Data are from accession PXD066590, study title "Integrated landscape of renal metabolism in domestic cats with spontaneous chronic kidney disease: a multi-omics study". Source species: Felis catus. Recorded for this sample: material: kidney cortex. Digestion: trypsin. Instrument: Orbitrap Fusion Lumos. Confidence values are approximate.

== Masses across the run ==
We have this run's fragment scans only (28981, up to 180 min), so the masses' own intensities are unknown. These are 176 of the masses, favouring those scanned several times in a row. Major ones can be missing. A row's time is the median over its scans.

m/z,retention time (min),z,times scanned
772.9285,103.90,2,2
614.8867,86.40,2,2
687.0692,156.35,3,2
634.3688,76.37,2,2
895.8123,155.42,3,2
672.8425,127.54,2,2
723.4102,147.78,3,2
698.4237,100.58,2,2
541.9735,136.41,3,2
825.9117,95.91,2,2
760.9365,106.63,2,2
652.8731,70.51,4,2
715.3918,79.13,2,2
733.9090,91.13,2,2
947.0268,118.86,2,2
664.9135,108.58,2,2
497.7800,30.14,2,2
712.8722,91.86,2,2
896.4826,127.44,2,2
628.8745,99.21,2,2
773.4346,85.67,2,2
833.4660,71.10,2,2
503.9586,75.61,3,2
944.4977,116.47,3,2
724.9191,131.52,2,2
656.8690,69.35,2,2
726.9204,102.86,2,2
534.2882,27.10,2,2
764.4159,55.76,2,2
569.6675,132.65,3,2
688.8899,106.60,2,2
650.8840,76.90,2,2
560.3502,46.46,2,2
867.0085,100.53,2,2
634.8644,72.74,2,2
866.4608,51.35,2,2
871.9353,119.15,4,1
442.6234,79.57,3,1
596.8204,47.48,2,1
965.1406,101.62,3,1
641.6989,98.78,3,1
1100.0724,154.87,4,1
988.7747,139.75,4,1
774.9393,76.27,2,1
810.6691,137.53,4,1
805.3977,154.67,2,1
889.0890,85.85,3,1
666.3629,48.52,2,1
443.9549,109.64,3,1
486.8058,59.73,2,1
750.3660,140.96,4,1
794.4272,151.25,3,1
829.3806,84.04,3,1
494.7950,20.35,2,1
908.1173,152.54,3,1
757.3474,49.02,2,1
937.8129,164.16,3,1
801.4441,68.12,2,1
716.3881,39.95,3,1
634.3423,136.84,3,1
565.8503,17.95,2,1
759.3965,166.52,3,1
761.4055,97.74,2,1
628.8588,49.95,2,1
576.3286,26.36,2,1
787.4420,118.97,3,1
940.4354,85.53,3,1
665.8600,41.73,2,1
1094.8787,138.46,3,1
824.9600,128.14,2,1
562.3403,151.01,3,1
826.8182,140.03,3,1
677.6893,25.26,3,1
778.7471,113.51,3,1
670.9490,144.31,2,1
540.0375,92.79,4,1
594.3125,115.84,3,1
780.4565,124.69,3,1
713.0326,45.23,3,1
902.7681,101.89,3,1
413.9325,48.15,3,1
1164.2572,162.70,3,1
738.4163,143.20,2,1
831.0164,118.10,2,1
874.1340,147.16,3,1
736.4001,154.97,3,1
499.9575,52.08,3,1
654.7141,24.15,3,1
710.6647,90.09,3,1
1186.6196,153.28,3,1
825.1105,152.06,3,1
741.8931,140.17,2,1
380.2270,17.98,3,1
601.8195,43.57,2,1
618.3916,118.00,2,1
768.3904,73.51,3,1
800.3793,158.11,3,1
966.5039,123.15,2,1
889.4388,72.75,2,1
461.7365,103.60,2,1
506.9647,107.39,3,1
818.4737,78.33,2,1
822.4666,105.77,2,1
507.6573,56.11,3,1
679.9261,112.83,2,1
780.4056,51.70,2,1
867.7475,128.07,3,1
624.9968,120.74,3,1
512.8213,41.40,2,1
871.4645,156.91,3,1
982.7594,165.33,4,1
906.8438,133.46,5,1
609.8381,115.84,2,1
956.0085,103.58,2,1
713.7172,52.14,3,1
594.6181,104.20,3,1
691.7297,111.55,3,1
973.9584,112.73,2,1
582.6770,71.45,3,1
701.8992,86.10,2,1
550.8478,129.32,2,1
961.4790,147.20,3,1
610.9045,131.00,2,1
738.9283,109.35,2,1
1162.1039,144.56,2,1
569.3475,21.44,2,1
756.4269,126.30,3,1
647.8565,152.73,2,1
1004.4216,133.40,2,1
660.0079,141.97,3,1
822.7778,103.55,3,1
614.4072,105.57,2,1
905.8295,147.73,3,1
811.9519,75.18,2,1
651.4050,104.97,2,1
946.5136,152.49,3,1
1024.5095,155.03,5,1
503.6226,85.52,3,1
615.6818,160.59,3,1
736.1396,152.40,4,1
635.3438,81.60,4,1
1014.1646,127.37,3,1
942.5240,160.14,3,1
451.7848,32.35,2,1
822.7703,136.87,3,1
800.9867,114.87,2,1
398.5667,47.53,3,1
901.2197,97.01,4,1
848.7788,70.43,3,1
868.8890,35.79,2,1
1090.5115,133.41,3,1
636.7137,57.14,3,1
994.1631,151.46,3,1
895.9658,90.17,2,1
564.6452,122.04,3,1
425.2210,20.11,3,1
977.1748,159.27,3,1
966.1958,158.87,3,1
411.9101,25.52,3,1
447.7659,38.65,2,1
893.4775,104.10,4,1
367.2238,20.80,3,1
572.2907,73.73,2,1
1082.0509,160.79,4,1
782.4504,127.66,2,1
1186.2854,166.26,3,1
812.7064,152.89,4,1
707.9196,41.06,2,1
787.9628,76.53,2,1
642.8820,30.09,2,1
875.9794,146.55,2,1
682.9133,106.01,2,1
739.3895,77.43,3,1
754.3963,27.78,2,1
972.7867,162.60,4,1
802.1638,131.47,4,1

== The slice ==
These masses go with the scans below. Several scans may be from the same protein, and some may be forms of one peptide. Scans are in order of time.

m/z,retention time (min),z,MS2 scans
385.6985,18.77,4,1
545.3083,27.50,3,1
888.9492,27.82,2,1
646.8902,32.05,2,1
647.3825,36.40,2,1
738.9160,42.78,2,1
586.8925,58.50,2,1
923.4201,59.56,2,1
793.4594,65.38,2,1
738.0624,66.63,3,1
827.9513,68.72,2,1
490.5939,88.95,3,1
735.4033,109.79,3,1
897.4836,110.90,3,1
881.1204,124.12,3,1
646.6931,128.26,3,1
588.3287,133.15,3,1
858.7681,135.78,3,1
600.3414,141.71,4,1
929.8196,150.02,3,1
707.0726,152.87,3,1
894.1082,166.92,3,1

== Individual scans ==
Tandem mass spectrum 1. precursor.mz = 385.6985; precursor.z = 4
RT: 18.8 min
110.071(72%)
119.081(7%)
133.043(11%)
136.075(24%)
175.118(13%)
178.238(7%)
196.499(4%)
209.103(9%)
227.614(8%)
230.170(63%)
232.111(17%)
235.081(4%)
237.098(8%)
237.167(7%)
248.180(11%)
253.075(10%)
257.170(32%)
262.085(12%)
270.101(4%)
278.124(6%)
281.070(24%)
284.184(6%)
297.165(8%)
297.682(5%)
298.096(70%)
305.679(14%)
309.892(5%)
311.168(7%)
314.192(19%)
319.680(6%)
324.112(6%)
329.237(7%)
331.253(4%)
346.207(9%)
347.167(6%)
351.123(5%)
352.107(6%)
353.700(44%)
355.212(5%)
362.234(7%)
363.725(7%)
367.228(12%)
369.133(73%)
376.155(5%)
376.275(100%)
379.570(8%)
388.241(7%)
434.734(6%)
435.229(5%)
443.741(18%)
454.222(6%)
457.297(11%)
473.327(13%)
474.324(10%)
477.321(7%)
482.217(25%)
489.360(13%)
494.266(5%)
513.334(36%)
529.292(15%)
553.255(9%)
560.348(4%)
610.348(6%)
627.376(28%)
Leading candidate: C(+57.02)HALATC(+57.02)VNHK(+229.16)
Probability: 99%
Matched peaks: y1 = 376.275, y2 = 513.334, y2++ = 257.170, y3 = 627.376, y3++ = 314.192, y4++ = 363.725, y5++ = 443.741, y6++ = 494.266, b2 = 298.096, b3 = 369.133, b4 = 482.217, b5 = 553.255, y3-NH3 = 610.348, y3-NH3++ = 305.679, y4-NH3++ = 355.212, y5-NH3++ = 435.229, b3-H2O = 351.123, a1 = 133.043, a2 = 270.101, a4 = 454.222, internal-HA = 209.103, internal-TC(+57.02) = 262.085, immonium H = 110.071, tag ion = 230.170

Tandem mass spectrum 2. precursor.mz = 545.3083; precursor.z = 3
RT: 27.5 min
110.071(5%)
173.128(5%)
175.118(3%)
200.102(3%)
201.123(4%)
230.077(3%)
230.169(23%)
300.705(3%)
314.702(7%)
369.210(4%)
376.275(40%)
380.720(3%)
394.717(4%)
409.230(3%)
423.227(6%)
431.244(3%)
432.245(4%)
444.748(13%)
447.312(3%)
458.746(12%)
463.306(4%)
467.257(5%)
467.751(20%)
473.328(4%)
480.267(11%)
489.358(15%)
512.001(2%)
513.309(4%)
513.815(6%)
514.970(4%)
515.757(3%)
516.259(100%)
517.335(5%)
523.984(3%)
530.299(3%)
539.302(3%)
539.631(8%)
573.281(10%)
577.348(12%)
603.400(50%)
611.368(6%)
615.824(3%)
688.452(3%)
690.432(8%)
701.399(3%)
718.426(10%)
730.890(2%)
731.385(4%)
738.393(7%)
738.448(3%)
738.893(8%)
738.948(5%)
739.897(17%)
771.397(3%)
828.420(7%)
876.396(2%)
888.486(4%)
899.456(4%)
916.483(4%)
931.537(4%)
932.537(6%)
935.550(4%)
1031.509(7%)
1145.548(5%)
Leading candidate: (+229.16)-RLEC(+57.02)GAN(+0.98)NIK(+229.16)
Probability: 99%
Matched peaks: y1 = 376.275, y2 = 489.358, y3 = 603.400, y4 = 718.426, b3++ = 314.702, b4++ = 394.717, b5++ = 423.227, b6 = 916.483, b6++ = 458.746, b7 = 1031.509, b7++ = 516.259, b8 = 1145.548, b8++ = 573.281, y4-NH3 = 701.399, y9-H2O++ = 615.824, b3-NH3 = 611.368, b4-NH3 = 771.397, b5-NH3 = 828.420, b6-NH3 = 899.456, a6 = 888.486, precursor-H2O+++ = 539.302, precursor-NH3+++ = 539.631, internal-N(+0.98)N = 230.077, tag ion = 230.169

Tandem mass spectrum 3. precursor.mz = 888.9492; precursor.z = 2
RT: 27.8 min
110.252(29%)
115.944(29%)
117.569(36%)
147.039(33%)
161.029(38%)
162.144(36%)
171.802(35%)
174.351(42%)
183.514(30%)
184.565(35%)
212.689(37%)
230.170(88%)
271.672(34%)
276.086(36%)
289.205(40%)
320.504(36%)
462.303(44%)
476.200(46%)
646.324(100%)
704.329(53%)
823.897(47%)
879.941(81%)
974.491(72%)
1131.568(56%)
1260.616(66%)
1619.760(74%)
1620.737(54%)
Leading candidate: (+229.16)-SAEEVTQVSQEGQR
Probability: 90%
Matched peaks: y6 = 704.329, y10 = 1131.568, y11 = 1260.616, b4 = 646.324, b7 = 974.491, a1 = 289.205, precursor-H2O++ = 879.941, tag ion = 230.170

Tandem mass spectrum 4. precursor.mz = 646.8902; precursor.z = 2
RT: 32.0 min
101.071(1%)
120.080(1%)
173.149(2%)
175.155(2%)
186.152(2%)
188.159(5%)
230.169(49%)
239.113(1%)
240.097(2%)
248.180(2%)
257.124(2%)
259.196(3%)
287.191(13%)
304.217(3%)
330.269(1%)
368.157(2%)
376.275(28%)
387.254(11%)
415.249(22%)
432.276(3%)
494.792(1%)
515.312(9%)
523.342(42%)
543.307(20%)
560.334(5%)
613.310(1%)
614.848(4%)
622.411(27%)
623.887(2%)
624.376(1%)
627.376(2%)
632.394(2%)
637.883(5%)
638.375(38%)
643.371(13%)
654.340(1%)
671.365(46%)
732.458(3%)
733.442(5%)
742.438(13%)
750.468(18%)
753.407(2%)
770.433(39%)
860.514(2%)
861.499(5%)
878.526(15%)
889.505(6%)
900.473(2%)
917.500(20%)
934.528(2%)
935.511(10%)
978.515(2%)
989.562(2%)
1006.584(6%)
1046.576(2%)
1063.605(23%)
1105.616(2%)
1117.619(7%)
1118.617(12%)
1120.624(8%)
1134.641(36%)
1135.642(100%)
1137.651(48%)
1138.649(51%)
Leading candidate: (+229.16)-GQQQVFK(+229.16)
Probability: 99%
Matched peaks: y1 = 376.275, y2 = 523.342, y3 = 622.411, y4 = 750.468, y5 = 878.526, y6 = 1006.584, b1 = 287.191, b2 = 415.249, b3 = 543.307, b4 = 671.365, b5 = 770.433, b6 = 917.500, y4-H2O = 732.458, y4-NH3 = 733.442, y5-NH3 = 861.499, y6-NH3 = 989.562, b4-NH3 = 654.340, b5-NH3 = 753.407, b6-NH3 = 900.473, a1 = 259.196, a2 = 387.254, a3 = 515.312, a4 = 643.371, a5 = 742.438, a6 = 889.505, precursor-H2O++ = 637.883, precursor-NH3++ = 638.375, internal-QQ = 257.124, immonium Q = 101.071, immonium F = 120.080, tag ion = 230.169

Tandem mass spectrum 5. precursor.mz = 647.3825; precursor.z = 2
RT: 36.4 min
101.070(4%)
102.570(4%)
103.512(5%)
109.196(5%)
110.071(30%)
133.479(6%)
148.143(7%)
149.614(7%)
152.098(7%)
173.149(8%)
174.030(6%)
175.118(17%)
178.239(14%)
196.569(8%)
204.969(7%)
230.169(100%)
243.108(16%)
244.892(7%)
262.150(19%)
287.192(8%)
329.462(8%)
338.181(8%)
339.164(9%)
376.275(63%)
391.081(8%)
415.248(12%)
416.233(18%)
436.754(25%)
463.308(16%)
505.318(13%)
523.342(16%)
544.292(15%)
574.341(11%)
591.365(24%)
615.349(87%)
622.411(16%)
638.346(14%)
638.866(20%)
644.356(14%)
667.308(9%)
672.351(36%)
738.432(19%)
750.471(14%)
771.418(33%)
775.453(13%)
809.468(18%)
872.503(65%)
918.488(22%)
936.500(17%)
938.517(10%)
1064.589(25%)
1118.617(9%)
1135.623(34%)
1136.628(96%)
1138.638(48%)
Against scan 4, this peptide measures about 0.98 Da heavier. The peaks in common include that scan's b1, b2, y1, y2, y3 and y4. Moved by the same mass: scan 4's b3 to 544.292, b4 to 672.351, b5 to 771.418, b6 to 918.488.
Leading candidate: (+229.16)-GQQ(+0.98)QVFK(+229.16)
Probability: 50%
Other possibilities: (+229.16)-GQ(+0.98)QQVFK(+229.16), 45%
Matched peaks, assuming the first: y1 = 376.275, y2 = 523.342, y3 = 622.411, y4 = 750.471, b1 = 287.192, b2 = 415.248, b3 = 544.292, b4 = 672.351, b5 = 771.418, b6 = 918.488, a4 = 644.356, precursor-NH3++ = 638.866, immonium Q = 101.070, tag ion = 230.169

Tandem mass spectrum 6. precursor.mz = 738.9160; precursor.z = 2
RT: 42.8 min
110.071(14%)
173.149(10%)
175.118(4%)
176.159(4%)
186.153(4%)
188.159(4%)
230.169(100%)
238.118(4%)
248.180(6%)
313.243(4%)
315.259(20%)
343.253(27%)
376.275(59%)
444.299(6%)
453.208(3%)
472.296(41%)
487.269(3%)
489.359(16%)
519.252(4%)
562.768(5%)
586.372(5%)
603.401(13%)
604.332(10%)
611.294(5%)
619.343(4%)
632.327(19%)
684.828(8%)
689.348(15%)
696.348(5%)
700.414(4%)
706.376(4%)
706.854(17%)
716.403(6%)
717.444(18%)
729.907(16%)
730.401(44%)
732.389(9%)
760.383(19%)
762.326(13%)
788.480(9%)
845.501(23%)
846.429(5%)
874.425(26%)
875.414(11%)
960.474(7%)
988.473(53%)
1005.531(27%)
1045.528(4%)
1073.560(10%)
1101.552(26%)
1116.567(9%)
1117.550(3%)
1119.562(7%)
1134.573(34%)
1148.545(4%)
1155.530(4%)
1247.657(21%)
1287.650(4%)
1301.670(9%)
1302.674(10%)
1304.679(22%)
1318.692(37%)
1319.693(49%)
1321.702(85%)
Relative to scan 2, this peptide measures about 157.09 Da lighter. Shared peaks include that scan's y1, y2 and y3. Moved by the same mass: that scan's b7 to 874.425 (b6 here), b8 to 988.473 (b7 here).
Leading candidate: (+229.16)-LEC(+57.02)GANNIK(+229.16)
Probability: 99%
Matched peaks: y1 = 376.275, y2 = 489.359, y3 = 603.401, y4 = 717.444, y5 = 788.480, y6 = 845.501, y7 = 1005.531, y8 = 1134.573, b1 = 343.253, b2 = 472.296, b3 = 632.327, b4 = 689.348, b5 = 760.383, b6 = 874.425, b7 = 988.473, b8 = 1101.552, y3-NH3 = 586.372, y4-NH3 = 700.414, y8-H2O = 1116.567, y8-NH3 = 1117.550, a1 = 315.259, a2 = 444.299, a3 = 604.332, a5 = 732.389, a6 = 846.429, a7 = 960.474, a8 = 1073.560, precursor-H2O++ = 729.907, precursor-NH3++ = 730.401, tag ion = 230.169

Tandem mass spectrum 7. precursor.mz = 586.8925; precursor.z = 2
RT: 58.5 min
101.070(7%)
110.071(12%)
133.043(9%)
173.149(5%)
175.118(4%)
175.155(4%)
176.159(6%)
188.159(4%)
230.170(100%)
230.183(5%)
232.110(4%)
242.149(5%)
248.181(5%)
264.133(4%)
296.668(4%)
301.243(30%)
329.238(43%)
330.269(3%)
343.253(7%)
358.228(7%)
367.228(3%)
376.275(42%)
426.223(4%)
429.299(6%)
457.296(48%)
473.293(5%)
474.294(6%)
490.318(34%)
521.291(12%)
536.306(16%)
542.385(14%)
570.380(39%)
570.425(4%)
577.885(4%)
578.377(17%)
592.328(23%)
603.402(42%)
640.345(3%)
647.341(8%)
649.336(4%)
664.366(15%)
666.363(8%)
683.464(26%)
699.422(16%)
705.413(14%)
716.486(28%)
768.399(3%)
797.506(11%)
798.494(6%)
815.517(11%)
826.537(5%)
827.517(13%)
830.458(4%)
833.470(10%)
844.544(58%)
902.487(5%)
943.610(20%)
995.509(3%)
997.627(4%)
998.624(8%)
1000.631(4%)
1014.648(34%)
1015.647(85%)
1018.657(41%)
Leading candidate: no peptide assigned

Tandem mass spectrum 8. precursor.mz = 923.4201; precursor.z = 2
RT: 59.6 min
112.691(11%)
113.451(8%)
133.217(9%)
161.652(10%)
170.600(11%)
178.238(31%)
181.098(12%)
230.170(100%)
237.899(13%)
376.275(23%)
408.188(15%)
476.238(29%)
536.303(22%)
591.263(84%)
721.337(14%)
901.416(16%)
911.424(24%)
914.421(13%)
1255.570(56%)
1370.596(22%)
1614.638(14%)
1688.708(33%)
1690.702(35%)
Leading candidate: (+229.16)-MDDGTWSC(+57.02)QC(+57.02)K(+229.16)
Probability: 99%
Matched peaks: y1 = 376.275, y2 = 536.303, y5 = 911.424, y8 = 1255.570, y9 = 1370.596, b2 = 476.238, b3 = 591.263, tag ion = 230.170

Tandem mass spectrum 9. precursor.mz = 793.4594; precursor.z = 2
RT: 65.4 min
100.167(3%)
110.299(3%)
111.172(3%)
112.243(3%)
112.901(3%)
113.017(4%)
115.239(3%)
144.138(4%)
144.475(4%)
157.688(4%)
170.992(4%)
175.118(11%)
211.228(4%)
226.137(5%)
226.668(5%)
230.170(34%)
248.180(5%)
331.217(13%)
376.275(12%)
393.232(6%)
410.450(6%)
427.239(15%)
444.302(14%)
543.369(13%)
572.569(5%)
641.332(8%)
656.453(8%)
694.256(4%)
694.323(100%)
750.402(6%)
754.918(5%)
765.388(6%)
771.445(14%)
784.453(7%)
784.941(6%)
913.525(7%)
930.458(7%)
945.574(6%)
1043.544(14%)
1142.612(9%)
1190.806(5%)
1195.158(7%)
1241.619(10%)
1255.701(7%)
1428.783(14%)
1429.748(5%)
Leading candidate: (+229.16)-TLVLTSTPASPNR
Probability: 99%
Matched peaks: y1 = 175.118, y6 = 641.332, y9 = 930.458, y10 = 1043.544, y11 = 1142.612, y12 = 1255.701, b1 = 331.217, b2 = 444.302, b3 = 543.369, b4 = 656.453, b7 = 945.574, precursor-H2O++ = 784.453, precursor-NH3++ = 784.941, tag ion = 230.170

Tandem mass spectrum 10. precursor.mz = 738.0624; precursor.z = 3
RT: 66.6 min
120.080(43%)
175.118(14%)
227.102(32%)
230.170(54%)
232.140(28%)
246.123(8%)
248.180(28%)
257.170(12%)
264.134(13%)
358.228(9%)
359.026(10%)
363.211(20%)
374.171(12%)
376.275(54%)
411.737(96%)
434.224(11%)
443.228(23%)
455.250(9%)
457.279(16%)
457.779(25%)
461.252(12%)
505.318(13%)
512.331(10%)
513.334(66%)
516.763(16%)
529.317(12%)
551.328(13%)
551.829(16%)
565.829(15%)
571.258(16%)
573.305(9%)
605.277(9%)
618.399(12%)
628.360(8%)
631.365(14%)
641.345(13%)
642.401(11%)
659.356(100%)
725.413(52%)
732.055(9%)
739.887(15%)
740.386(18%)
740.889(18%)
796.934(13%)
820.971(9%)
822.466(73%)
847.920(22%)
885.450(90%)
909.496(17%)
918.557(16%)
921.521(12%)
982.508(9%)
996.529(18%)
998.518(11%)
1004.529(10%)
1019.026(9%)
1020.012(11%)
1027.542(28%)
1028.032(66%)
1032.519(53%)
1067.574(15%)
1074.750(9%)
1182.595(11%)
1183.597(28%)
Leading candidate: (+229.16)-SSGPTPEFLASSPPDHK(+229.16)
Probability: 99%
Matched peaks: y1 = 376.275, y2 = 513.334, y2++ = 257.170, y3 = 628.360, y4 = 725.413, y4++ = 363.211, y5 = 822.466, y5++ = 411.737, y6 = 909.496, y6++ = 455.250, y7 = 996.529, y8 = 1067.574, b3 = 461.252, b5 = 659.356, b7 = 885.450, b8 = 1032.519, b5-H2O = 641.345, a5 = 631.365, a8 = 1004.529, precursor-H2O+++ = 732.055, internal-PE = 227.102, internal-PEF = 374.171, immonium F = 120.080, tag ion = 230.170

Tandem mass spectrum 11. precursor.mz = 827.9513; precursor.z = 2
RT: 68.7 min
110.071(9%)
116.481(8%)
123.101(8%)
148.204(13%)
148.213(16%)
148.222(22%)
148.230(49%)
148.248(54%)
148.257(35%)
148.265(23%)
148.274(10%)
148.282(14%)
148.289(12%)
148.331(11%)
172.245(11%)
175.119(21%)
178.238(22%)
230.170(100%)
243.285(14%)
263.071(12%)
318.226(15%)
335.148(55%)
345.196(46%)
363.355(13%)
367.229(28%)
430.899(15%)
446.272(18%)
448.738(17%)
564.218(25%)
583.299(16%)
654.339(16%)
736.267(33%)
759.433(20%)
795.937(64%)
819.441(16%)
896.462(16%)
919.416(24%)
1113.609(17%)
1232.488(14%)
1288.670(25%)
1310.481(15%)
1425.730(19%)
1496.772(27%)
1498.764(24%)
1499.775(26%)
Leading candidate: (+229.16)-HSEALEALETGIR
Probability: 99%
Matched peaks: y1 = 175.119, y4 = 446.272, y7 = 759.433, y12 = 1288.670, b1 = 367.229, b3 = 583.299, b4 = 654.339, b6 = 896.462, b6++ = 448.738, precursor-NH3++ = 819.441, immonium H = 110.071, tag ion = 230.170
Apparently also in the isolation window: (+229.16)-DWLC(+57.02)DGDNDC(+57.02)R, charge 2, m/z 827.84; its peaks: y2 = 335.148, y4 = 564.218, y6 = 736.267, b5 = 919.416, y10 = 1310.481

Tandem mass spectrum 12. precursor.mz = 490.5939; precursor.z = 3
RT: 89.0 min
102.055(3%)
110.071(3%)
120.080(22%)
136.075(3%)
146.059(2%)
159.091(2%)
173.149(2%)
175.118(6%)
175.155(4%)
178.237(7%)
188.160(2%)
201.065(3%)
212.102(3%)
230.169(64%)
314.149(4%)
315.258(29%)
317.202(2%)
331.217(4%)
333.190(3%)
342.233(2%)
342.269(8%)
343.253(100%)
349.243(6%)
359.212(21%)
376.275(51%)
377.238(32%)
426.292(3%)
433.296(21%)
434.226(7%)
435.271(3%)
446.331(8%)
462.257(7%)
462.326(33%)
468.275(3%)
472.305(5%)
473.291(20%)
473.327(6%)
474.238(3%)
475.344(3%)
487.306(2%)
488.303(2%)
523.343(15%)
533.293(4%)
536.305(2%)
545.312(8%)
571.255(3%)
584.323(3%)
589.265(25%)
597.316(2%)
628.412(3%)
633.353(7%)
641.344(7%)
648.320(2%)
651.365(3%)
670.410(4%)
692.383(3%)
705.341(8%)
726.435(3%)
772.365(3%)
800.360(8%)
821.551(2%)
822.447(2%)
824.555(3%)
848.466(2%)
Leading candidate: (+229.16)-EDDPNFFK(+229.16)
Probability: 98%
Matched peaks: y1 = 376.275, y2 = 523.343, y3 = 670.410, b1 = 359.212, b2 = 474.238, b3 = 589.265, b5 = 800.360, b3-H2O = 571.255, a1 = 331.217, a5 = 772.365, immonium E = 102.055, immonium F = 120.080, tag ion = 230.169

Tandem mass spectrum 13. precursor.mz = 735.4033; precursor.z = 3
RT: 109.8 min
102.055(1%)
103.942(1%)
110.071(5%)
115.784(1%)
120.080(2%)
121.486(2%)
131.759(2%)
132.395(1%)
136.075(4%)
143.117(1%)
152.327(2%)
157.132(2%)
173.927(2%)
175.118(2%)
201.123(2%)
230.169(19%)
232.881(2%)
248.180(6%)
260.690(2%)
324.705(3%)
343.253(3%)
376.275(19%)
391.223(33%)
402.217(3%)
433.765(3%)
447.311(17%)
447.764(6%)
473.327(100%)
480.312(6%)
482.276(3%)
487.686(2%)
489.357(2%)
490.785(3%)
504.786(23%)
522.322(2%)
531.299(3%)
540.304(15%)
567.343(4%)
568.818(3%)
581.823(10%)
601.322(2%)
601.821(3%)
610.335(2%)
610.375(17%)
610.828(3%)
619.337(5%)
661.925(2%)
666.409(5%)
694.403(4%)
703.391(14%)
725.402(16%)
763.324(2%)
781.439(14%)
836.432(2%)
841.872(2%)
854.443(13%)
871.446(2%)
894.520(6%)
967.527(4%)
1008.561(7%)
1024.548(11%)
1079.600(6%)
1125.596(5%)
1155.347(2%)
Leading candidate: (+229.16)-IHSVDLNATGLEDYAK(+229.16)
Probability: 99%
Matched peaks: y1 = 376.275, y2 = 447.311, y3 = 610.375, y4 = 725.402, y5 = 854.443, y6 = 967.527, y7 = 1024.548, y8 = 1125.596, b1 = 343.253, b2 = 480.312, b3 = 567.343, b4 = 666.409, b5 = 781.439, b5++ = 391.223, b6 = 894.520, b6++ = 447.764, b7 = 1008.561, b7++ = 504.786, b8 = 1079.600, b8++ = 540.304, b10++ = 619.337, y5-H2O = 836.432, b4-H2O++ = 324.705, b8-H2O++ = 531.299, b9-H2O++ = 581.823, b10-H2O++ = 610.335, b10-NH3++ = 610.828, immonium E = 102.055, immonium H = 110.071, immonium Y = 136.075, tag ion = 230.169

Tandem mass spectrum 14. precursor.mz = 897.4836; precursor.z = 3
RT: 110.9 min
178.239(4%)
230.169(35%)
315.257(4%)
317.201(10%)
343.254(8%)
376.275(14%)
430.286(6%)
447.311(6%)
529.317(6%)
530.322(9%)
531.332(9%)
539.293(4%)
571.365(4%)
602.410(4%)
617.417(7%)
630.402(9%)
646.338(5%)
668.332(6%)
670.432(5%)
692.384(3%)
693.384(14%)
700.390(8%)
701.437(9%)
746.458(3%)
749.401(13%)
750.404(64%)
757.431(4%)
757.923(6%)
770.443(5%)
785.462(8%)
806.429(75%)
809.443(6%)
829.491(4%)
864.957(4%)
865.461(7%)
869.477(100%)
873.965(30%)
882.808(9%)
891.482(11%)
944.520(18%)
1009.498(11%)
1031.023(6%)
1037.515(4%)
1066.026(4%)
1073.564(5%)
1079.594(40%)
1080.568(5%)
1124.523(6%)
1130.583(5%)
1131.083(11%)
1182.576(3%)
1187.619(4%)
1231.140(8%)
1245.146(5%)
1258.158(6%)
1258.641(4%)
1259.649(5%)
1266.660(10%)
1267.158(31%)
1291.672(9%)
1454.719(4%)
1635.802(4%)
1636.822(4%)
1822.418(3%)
Leading candidate: (+229.16)-SITVAQDEGIRPNTTMEGLAK(+229.16) picked at isotope +1
Probability: 90%
Matched peaks: y1 = 376.275, y2 = 447.311, y4 = 617.417, y5 = 746.458, y8 = 1079.594, b1 = 317.201, b2 = 430.286, b3 = 531.332, b4 = 630.402, b5 = 701.437, b6 = 829.491, b7 = 944.520, b8 = 1073.564, b9 = 1130.583, b11++ = 700.390, y14-NH3++ = 864.957, a4 = 602.410, precursor-NH3+++ = 891.482, tag ion = 230.169, y14-NH3++ M+1 = 865.461

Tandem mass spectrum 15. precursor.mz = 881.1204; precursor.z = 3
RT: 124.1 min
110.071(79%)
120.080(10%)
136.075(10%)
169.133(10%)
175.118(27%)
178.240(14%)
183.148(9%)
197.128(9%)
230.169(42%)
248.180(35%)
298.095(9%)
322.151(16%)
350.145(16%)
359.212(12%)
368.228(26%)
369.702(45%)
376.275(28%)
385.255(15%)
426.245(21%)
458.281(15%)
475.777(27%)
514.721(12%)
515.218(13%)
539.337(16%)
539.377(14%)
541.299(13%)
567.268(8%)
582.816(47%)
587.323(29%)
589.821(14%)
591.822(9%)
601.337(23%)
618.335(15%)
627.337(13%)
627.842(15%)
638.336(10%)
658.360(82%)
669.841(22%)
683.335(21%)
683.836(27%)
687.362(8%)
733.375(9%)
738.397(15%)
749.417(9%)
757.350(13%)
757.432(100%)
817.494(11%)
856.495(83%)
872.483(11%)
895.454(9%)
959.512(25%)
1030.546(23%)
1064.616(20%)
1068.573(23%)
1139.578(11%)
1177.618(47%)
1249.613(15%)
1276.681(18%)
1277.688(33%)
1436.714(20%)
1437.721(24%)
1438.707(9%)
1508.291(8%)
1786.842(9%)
Leading candidate: (+229.16)-EVEAVVPDHC(+57.02)VFASN(+0.98)TSALPIR
Probability: 80%
Other possibilities: none of these, 20%
Matched peaks: y1 = 175.118, y3 = 385.255, y8 = 872.483, y9 = 959.512, y10 = 1030.546, y11 = 1177.618, y12 = 1276.681, y13 = 1436.714, b1 = 359.212, b2 = 458.281, b3 = 587.323, b4 = 658.360, b5 = 757.432, b6 = 856.495, b8 = 1068.573, b10++ = 683.335, y3-NH3 = 368.228, internal-VP-CO = 169.133, internal-VP = 197.128, internal-HC(+57.02) = 298.095, internal-PDH = 350.145, immonium H = 110.071, immonium F = 120.080, tag ion = 230.169, b10++ M+1 = 683.836, y13 M+1 = 1437.721

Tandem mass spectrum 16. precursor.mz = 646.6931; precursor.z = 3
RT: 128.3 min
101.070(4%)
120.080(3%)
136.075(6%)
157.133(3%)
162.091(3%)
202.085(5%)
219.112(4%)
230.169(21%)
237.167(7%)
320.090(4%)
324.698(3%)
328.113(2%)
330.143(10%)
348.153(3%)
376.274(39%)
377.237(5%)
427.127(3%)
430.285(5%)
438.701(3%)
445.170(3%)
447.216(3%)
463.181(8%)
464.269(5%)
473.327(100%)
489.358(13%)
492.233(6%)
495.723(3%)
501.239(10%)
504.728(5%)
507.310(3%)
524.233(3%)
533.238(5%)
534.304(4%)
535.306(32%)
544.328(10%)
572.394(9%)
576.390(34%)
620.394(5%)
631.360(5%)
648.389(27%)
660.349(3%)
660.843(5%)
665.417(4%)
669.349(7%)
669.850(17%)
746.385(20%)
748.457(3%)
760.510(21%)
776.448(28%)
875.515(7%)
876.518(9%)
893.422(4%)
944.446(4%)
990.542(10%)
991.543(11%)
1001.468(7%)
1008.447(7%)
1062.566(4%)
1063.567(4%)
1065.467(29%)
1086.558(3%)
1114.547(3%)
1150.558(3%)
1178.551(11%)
Leading candidate: (+229.16)-SLNSDM(+15.99)DGILASLK(+229.16)
Probability: 99%
Matched peaks: y1 = 376.274, y2 = 489.358, y3 = 576.390, y5 = 760.510, b2 = 430.285, b3 = 544.328, b4 = 631.360, b5 = 746.385, b6 = 893.422, b7 = 1008.447, b8 = 1065.467, b9 = 1178.551, b7-CH4SO = 944.446, b8-CH4SO = 1001.468, b9-CH4SO = 1114.547, a9 = 1150.558, internal-M(+15.99)DG = 320.090, tag ion = 230.169

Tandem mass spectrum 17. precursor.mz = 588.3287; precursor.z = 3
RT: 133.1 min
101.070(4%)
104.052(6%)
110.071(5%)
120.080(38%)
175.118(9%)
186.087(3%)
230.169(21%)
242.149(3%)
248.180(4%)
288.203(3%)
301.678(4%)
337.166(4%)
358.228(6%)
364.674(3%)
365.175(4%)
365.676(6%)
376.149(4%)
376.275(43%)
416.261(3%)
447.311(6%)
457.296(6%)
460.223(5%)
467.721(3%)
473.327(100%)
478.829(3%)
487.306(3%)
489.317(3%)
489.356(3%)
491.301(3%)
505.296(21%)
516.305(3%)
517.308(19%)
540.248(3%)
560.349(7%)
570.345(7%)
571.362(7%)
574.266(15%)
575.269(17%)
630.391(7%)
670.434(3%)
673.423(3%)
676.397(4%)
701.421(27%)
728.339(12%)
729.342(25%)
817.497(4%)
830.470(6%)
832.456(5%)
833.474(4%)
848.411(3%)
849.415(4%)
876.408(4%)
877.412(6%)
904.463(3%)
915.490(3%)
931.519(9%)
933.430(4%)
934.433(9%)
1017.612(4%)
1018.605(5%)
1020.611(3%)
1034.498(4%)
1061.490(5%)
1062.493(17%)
Leading candidate: (+229.16)-QFPVMTEAITQIR
Probability: 99%
Matched peaks: y1 = 175.118, y2 = 288.203, y3 = 416.261, y4 = 517.308, y5 = 630.391, y7 = 830.470, y8 = 931.519, b1 = 358.228, b2 = 505.296, b4 = 701.421, b5 = 832.456, b6-H2O = 915.490, a4 = 673.423, immonium Q = 101.070, immonium M = 104.052, immonium F = 120.080, tag ion = 230.169

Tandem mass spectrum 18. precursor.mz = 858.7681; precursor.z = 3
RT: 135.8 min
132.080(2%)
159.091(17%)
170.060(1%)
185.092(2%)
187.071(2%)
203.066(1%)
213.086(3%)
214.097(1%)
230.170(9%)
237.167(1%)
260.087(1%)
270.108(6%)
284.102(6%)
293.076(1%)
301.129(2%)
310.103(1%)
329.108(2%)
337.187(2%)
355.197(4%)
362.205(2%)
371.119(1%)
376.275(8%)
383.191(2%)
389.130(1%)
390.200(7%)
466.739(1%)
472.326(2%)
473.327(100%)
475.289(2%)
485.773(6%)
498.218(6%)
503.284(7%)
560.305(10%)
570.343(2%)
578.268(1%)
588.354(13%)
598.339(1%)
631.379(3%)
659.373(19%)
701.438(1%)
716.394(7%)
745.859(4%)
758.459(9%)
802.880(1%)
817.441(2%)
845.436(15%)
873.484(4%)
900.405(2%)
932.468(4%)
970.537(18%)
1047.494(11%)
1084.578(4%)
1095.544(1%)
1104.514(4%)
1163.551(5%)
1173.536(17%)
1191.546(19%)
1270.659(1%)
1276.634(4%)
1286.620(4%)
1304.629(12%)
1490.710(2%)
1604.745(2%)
Leading candidate: (+229.16)-C(+57.02)IGVGESDGSIWNPDGIDPK(+229.16)
Probability: 99%
Matched peaks: y1 = 376.275, y2 = 473.327, y2++ = 237.167, y3 = 588.354, y4 = 701.438, y5 = 758.459, y6 = 873.484, y7 = 970.537, y7++ = 485.773, y8 = 1084.578, y9 = 1270.659, b1 = 390.200, b2 = 503.284, b3 = 560.305, b4 = 659.373, b5 = 716.394, b6 = 845.436, b7 = 932.468, b8 = 1047.494, b9 = 1104.514, b10 = 1191.546, b11 = 1304.629, b12 = 1490.710, b13 = 1604.745, y3-H2O = 570.343, b10-H2O = 1173.536, b11-H2O = 1286.620, a1 = 362.205, a2 = 475.289, a4 = 631.379, a6 = 817.441, a10 = 1163.551, a11 = 1276.634, internal-PD-CO = 185.092, internal-GE = 187.071, internal-SD = 203.066, internal-PD = 213.086, internal-SDG = 260.087, internal-PDG = 270.108, internal-WN = 301.129, internal-PDGI = 383.191, internal-GESD = 389.130, internal-PDGID = 498.218, immonium W = 159.091, tag ion = 230.170

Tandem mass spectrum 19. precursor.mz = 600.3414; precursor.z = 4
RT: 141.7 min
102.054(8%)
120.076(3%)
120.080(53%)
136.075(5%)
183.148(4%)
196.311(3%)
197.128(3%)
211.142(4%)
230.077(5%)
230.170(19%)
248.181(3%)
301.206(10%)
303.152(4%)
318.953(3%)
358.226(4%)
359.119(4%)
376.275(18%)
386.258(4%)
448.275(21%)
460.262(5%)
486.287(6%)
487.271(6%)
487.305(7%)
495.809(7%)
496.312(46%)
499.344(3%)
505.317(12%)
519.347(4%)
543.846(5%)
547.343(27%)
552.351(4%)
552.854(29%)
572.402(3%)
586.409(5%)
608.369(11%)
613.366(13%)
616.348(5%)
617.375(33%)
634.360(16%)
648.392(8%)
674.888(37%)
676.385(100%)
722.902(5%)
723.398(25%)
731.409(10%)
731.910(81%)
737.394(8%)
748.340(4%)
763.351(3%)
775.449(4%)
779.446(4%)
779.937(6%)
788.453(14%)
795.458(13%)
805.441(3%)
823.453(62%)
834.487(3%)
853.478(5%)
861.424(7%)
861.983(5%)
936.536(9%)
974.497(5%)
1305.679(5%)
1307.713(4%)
Leading candidate: unidentified

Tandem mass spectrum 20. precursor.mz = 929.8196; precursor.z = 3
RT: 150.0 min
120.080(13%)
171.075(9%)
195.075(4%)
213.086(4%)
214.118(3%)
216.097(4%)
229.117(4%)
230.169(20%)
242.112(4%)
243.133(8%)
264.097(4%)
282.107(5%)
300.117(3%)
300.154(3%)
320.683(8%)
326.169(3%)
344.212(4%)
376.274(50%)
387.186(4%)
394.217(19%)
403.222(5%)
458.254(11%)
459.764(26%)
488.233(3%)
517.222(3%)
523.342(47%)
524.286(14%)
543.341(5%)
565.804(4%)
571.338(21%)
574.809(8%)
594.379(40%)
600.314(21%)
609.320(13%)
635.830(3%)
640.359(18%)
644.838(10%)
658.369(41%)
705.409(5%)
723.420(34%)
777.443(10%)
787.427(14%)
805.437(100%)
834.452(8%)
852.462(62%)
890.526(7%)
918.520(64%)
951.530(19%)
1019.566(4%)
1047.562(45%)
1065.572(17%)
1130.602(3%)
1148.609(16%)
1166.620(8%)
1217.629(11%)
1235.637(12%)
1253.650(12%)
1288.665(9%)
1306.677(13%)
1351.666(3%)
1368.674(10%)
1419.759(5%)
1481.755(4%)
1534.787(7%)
Leading candidate: (+229.16)-NNLSFIETSALDSTNVEEAFK(+229.16)
Probability: 99%
Matched peaks: y1 = 376.274, y2 = 523.342, y3 = 594.379, y4 = 723.420, y5 = 852.462, y6 = 951.530, y7 = 1065.572, y8 = 1166.620, y9 = 1253.650, y10 = 1368.674, y11 = 1481.755, b1 = 344.212, b2 = 458.254, b3 = 571.338, b4 = 658.369, b5 = 805.437, b6 = 918.520, b7 = 1047.562, b8 = 1148.609, b9 = 1235.637, b10 = 1306.677, b11 = 1419.759, b12 = 1534.787, y4-H2O = 705.409, y5-H2O = 834.452, y7-H2O++ = 524.286, y8-H2O++ = 574.809, b4-H2O = 640.359, b5-H2O = 787.427, b8-H2O = 1130.602, b9-H2O = 1217.629, b10-H2O = 1288.665, a3 = 543.341, a5 = 777.443, a6 = 890.526, a7 = 1019.566, internal-NV = 214.118, internal-TN = 216.097, internal-LD = 229.117, internal-IE = 243.133, internal-ALD = 300.154, internal-SALD = 387.186, immonium F = 120.080, tag ion = 230.169

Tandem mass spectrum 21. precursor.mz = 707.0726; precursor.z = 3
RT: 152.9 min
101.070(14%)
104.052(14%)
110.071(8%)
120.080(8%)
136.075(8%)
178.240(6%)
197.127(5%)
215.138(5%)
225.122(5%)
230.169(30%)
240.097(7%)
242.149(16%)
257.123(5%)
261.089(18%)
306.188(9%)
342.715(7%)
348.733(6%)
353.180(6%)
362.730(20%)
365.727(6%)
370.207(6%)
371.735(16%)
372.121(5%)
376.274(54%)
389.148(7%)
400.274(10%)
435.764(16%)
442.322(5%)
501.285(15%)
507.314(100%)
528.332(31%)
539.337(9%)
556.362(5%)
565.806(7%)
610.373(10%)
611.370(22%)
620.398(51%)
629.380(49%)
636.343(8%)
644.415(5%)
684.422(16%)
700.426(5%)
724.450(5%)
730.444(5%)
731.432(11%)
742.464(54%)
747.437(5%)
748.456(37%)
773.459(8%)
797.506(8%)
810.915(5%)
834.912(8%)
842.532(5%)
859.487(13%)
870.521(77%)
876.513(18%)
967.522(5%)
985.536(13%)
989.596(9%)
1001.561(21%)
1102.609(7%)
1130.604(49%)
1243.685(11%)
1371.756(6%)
Leading candidate: (+229.16)-AVQTLQMELQQIMK(+229.16)
Probability: 99%
Matched peaks: y1 = 376.274, y2 = 507.314, y3 = 620.398, y4 = 748.456, y5 = 876.513, y6 = 989.596, b2 = 400.274, b3 = 528.332, b4 = 629.380, b5 = 742.464, b6 = 870.521, b7 = 1001.561, b8 = 1130.604, b9 = 1243.685, b10 = 1371.756, y4-H2O = 730.444, y4-NH3 = 731.432, y5-NH3 = 859.487, b4-H2O = 611.370, b5-H2O = 724.450, a6 = 842.532, a8 = 1102.609, internal-TL-H2O = 197.127, internal-TL = 215.138, internal-LQ = 242.149, internal-QQ = 257.123, internal-ME = 261.089, internal-LQQ = 370.207, internal-QME = 389.148, immonium Q = 101.070, immonium M = 104.052, tag ion = 230.169

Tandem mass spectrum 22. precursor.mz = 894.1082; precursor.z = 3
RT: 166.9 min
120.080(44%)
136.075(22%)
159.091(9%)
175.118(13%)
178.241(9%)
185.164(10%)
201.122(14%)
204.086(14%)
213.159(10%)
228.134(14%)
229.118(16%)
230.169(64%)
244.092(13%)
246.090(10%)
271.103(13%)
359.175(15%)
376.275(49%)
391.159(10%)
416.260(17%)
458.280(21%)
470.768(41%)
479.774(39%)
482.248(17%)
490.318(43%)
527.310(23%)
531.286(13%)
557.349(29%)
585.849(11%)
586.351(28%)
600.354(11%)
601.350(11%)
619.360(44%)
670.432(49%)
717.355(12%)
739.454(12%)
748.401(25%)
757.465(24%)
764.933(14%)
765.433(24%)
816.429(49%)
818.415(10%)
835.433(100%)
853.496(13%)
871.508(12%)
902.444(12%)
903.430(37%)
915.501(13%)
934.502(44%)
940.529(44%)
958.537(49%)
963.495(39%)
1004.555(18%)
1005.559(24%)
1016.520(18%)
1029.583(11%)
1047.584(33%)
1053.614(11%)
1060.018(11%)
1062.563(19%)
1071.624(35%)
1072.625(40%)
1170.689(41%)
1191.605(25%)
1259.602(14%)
Leading candidate: (+229.16)-ELQSEFVEVMNEIWAN(+0.98)DQIR
Probability: 95%
Matched peaks: y1 = 175.118, y3 = 416.260, y4 = 531.286, y6 = 717.355, y6++ = 359.175, y7 = 903.430, y8 = 1016.520, y10 = 1259.602, b3 = 600.354, b5 = 816.429, b6 = 963.495, b7 = 1062.563, b8 = 1191.605, immonium F = 120.080, immonium W = 159.091, tag ion = 230.169

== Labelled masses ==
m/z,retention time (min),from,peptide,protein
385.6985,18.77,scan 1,C(+57.02)HALATC(+57.02)VNHK(+229.16),UMOD
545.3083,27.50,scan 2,(+229.16)-RLEC(+57.02)GAN(+0.98)NIK(+229.16),UMOD
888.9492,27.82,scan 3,(+229.16)-SAEEVTQVSQEGQR,HADHA
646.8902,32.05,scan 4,(+229.16)-GQQQVFK(+229.16),HADHA
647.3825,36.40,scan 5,(+229.16)-GQQ(+0.98)QVFK(+229.16) (site uncertain),HADHA
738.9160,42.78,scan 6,(+229.16)-LEC(+57.02)GANNIK(+229.16),UMOD
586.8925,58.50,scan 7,unknown,-
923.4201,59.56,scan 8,(+229.16)-MDDGTWSC(+57.02)QC(+57.02)K(+229.16),UMOD
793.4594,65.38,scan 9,(+229.16)-TLVLTSTPASPNR,RAB3IL1
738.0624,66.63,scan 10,(+229.16)-SSGPTPEFLASSPPDHK(+229.16),FARP1
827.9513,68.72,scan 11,(+229.16)-HSEALEALETGIR,FARP1
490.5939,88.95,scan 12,(+229.16)-EDDPNFFK(+229.16),GLUD1
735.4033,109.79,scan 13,(+229.16)-IHSVDLNATGLEDYAK(+229.16),ACAD10
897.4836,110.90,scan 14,(+229.16)-SITVAQDEGIRPNTTMEGLAK(+229.16) picked at isotope +1,ACAA1
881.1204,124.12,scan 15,(+229.16)-EVEAVVPDHC(+57.02)VFASN(+0.98)TSALPIR (uncertain),"HADHA, if the peptide is right"
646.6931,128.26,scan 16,(+229.16)-SLNSDM(+15.99)DGILASLK(+229.16),HADHA
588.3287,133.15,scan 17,(+229.16)-QFPVMTEAITQIR,ACAD10
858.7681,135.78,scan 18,(+229.16)-C(+57.02)IGVGESDGSIWNPDGIDPK(+229.16),GLUD1
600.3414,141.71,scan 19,unknown,-
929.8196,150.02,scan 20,(+229.16)-NNLSFIETSALDSTNVEEAFK(+229.16),"RAB11B, member RAS oncogene family (A0ABI7ZMD3)"
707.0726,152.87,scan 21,(+229.16)-AVQTLQMELQQIMK(+229.16),GFPT1
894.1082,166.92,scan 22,(+229.16)-ELQSEFVEVMNEIWAN(+0.98)DQIR,HADHA

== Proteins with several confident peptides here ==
- Scans 1, 2, 6 and 8: 4 peptides of Uromodulin (UMOD, A0ABI7Z939). These scans cover residues 122-132, 309-319 and 333-342 of its 642 residues.
- Scans 3, 4, 5, 16 and 22: 4 peptides of enoyl-CoA hydratase (HADHA, A0ABI7XMS2). These scans cover residues 67-86, 112-125, 400-406 and 647-660 of its 791 residues. Scan 15 may belong here too.
- Scans 10 and 11: 2 peptides of FERM, ARHGEF and pleckstrin domain-containing protein 1 (FARP1, A0ABI7YJ78). These scans cover residues 642-654 and 859-875 of its 1056 residues.
- Scans 12 and 18: 2 peptides of Glutamate dehydrogenase 1, mitochondrial (GLUD1, A0ABI7WMV6). These scans cover residues 68-75 and 334-353 of its 565 residues.
- Scans 13 and 17: 2 peptides of Aminoglycoside phosphotransferase domain-containing protein (ACAD10, A0ABI8ACX2). These scans cover residues 134-146 and 398-413 of its 803 residues.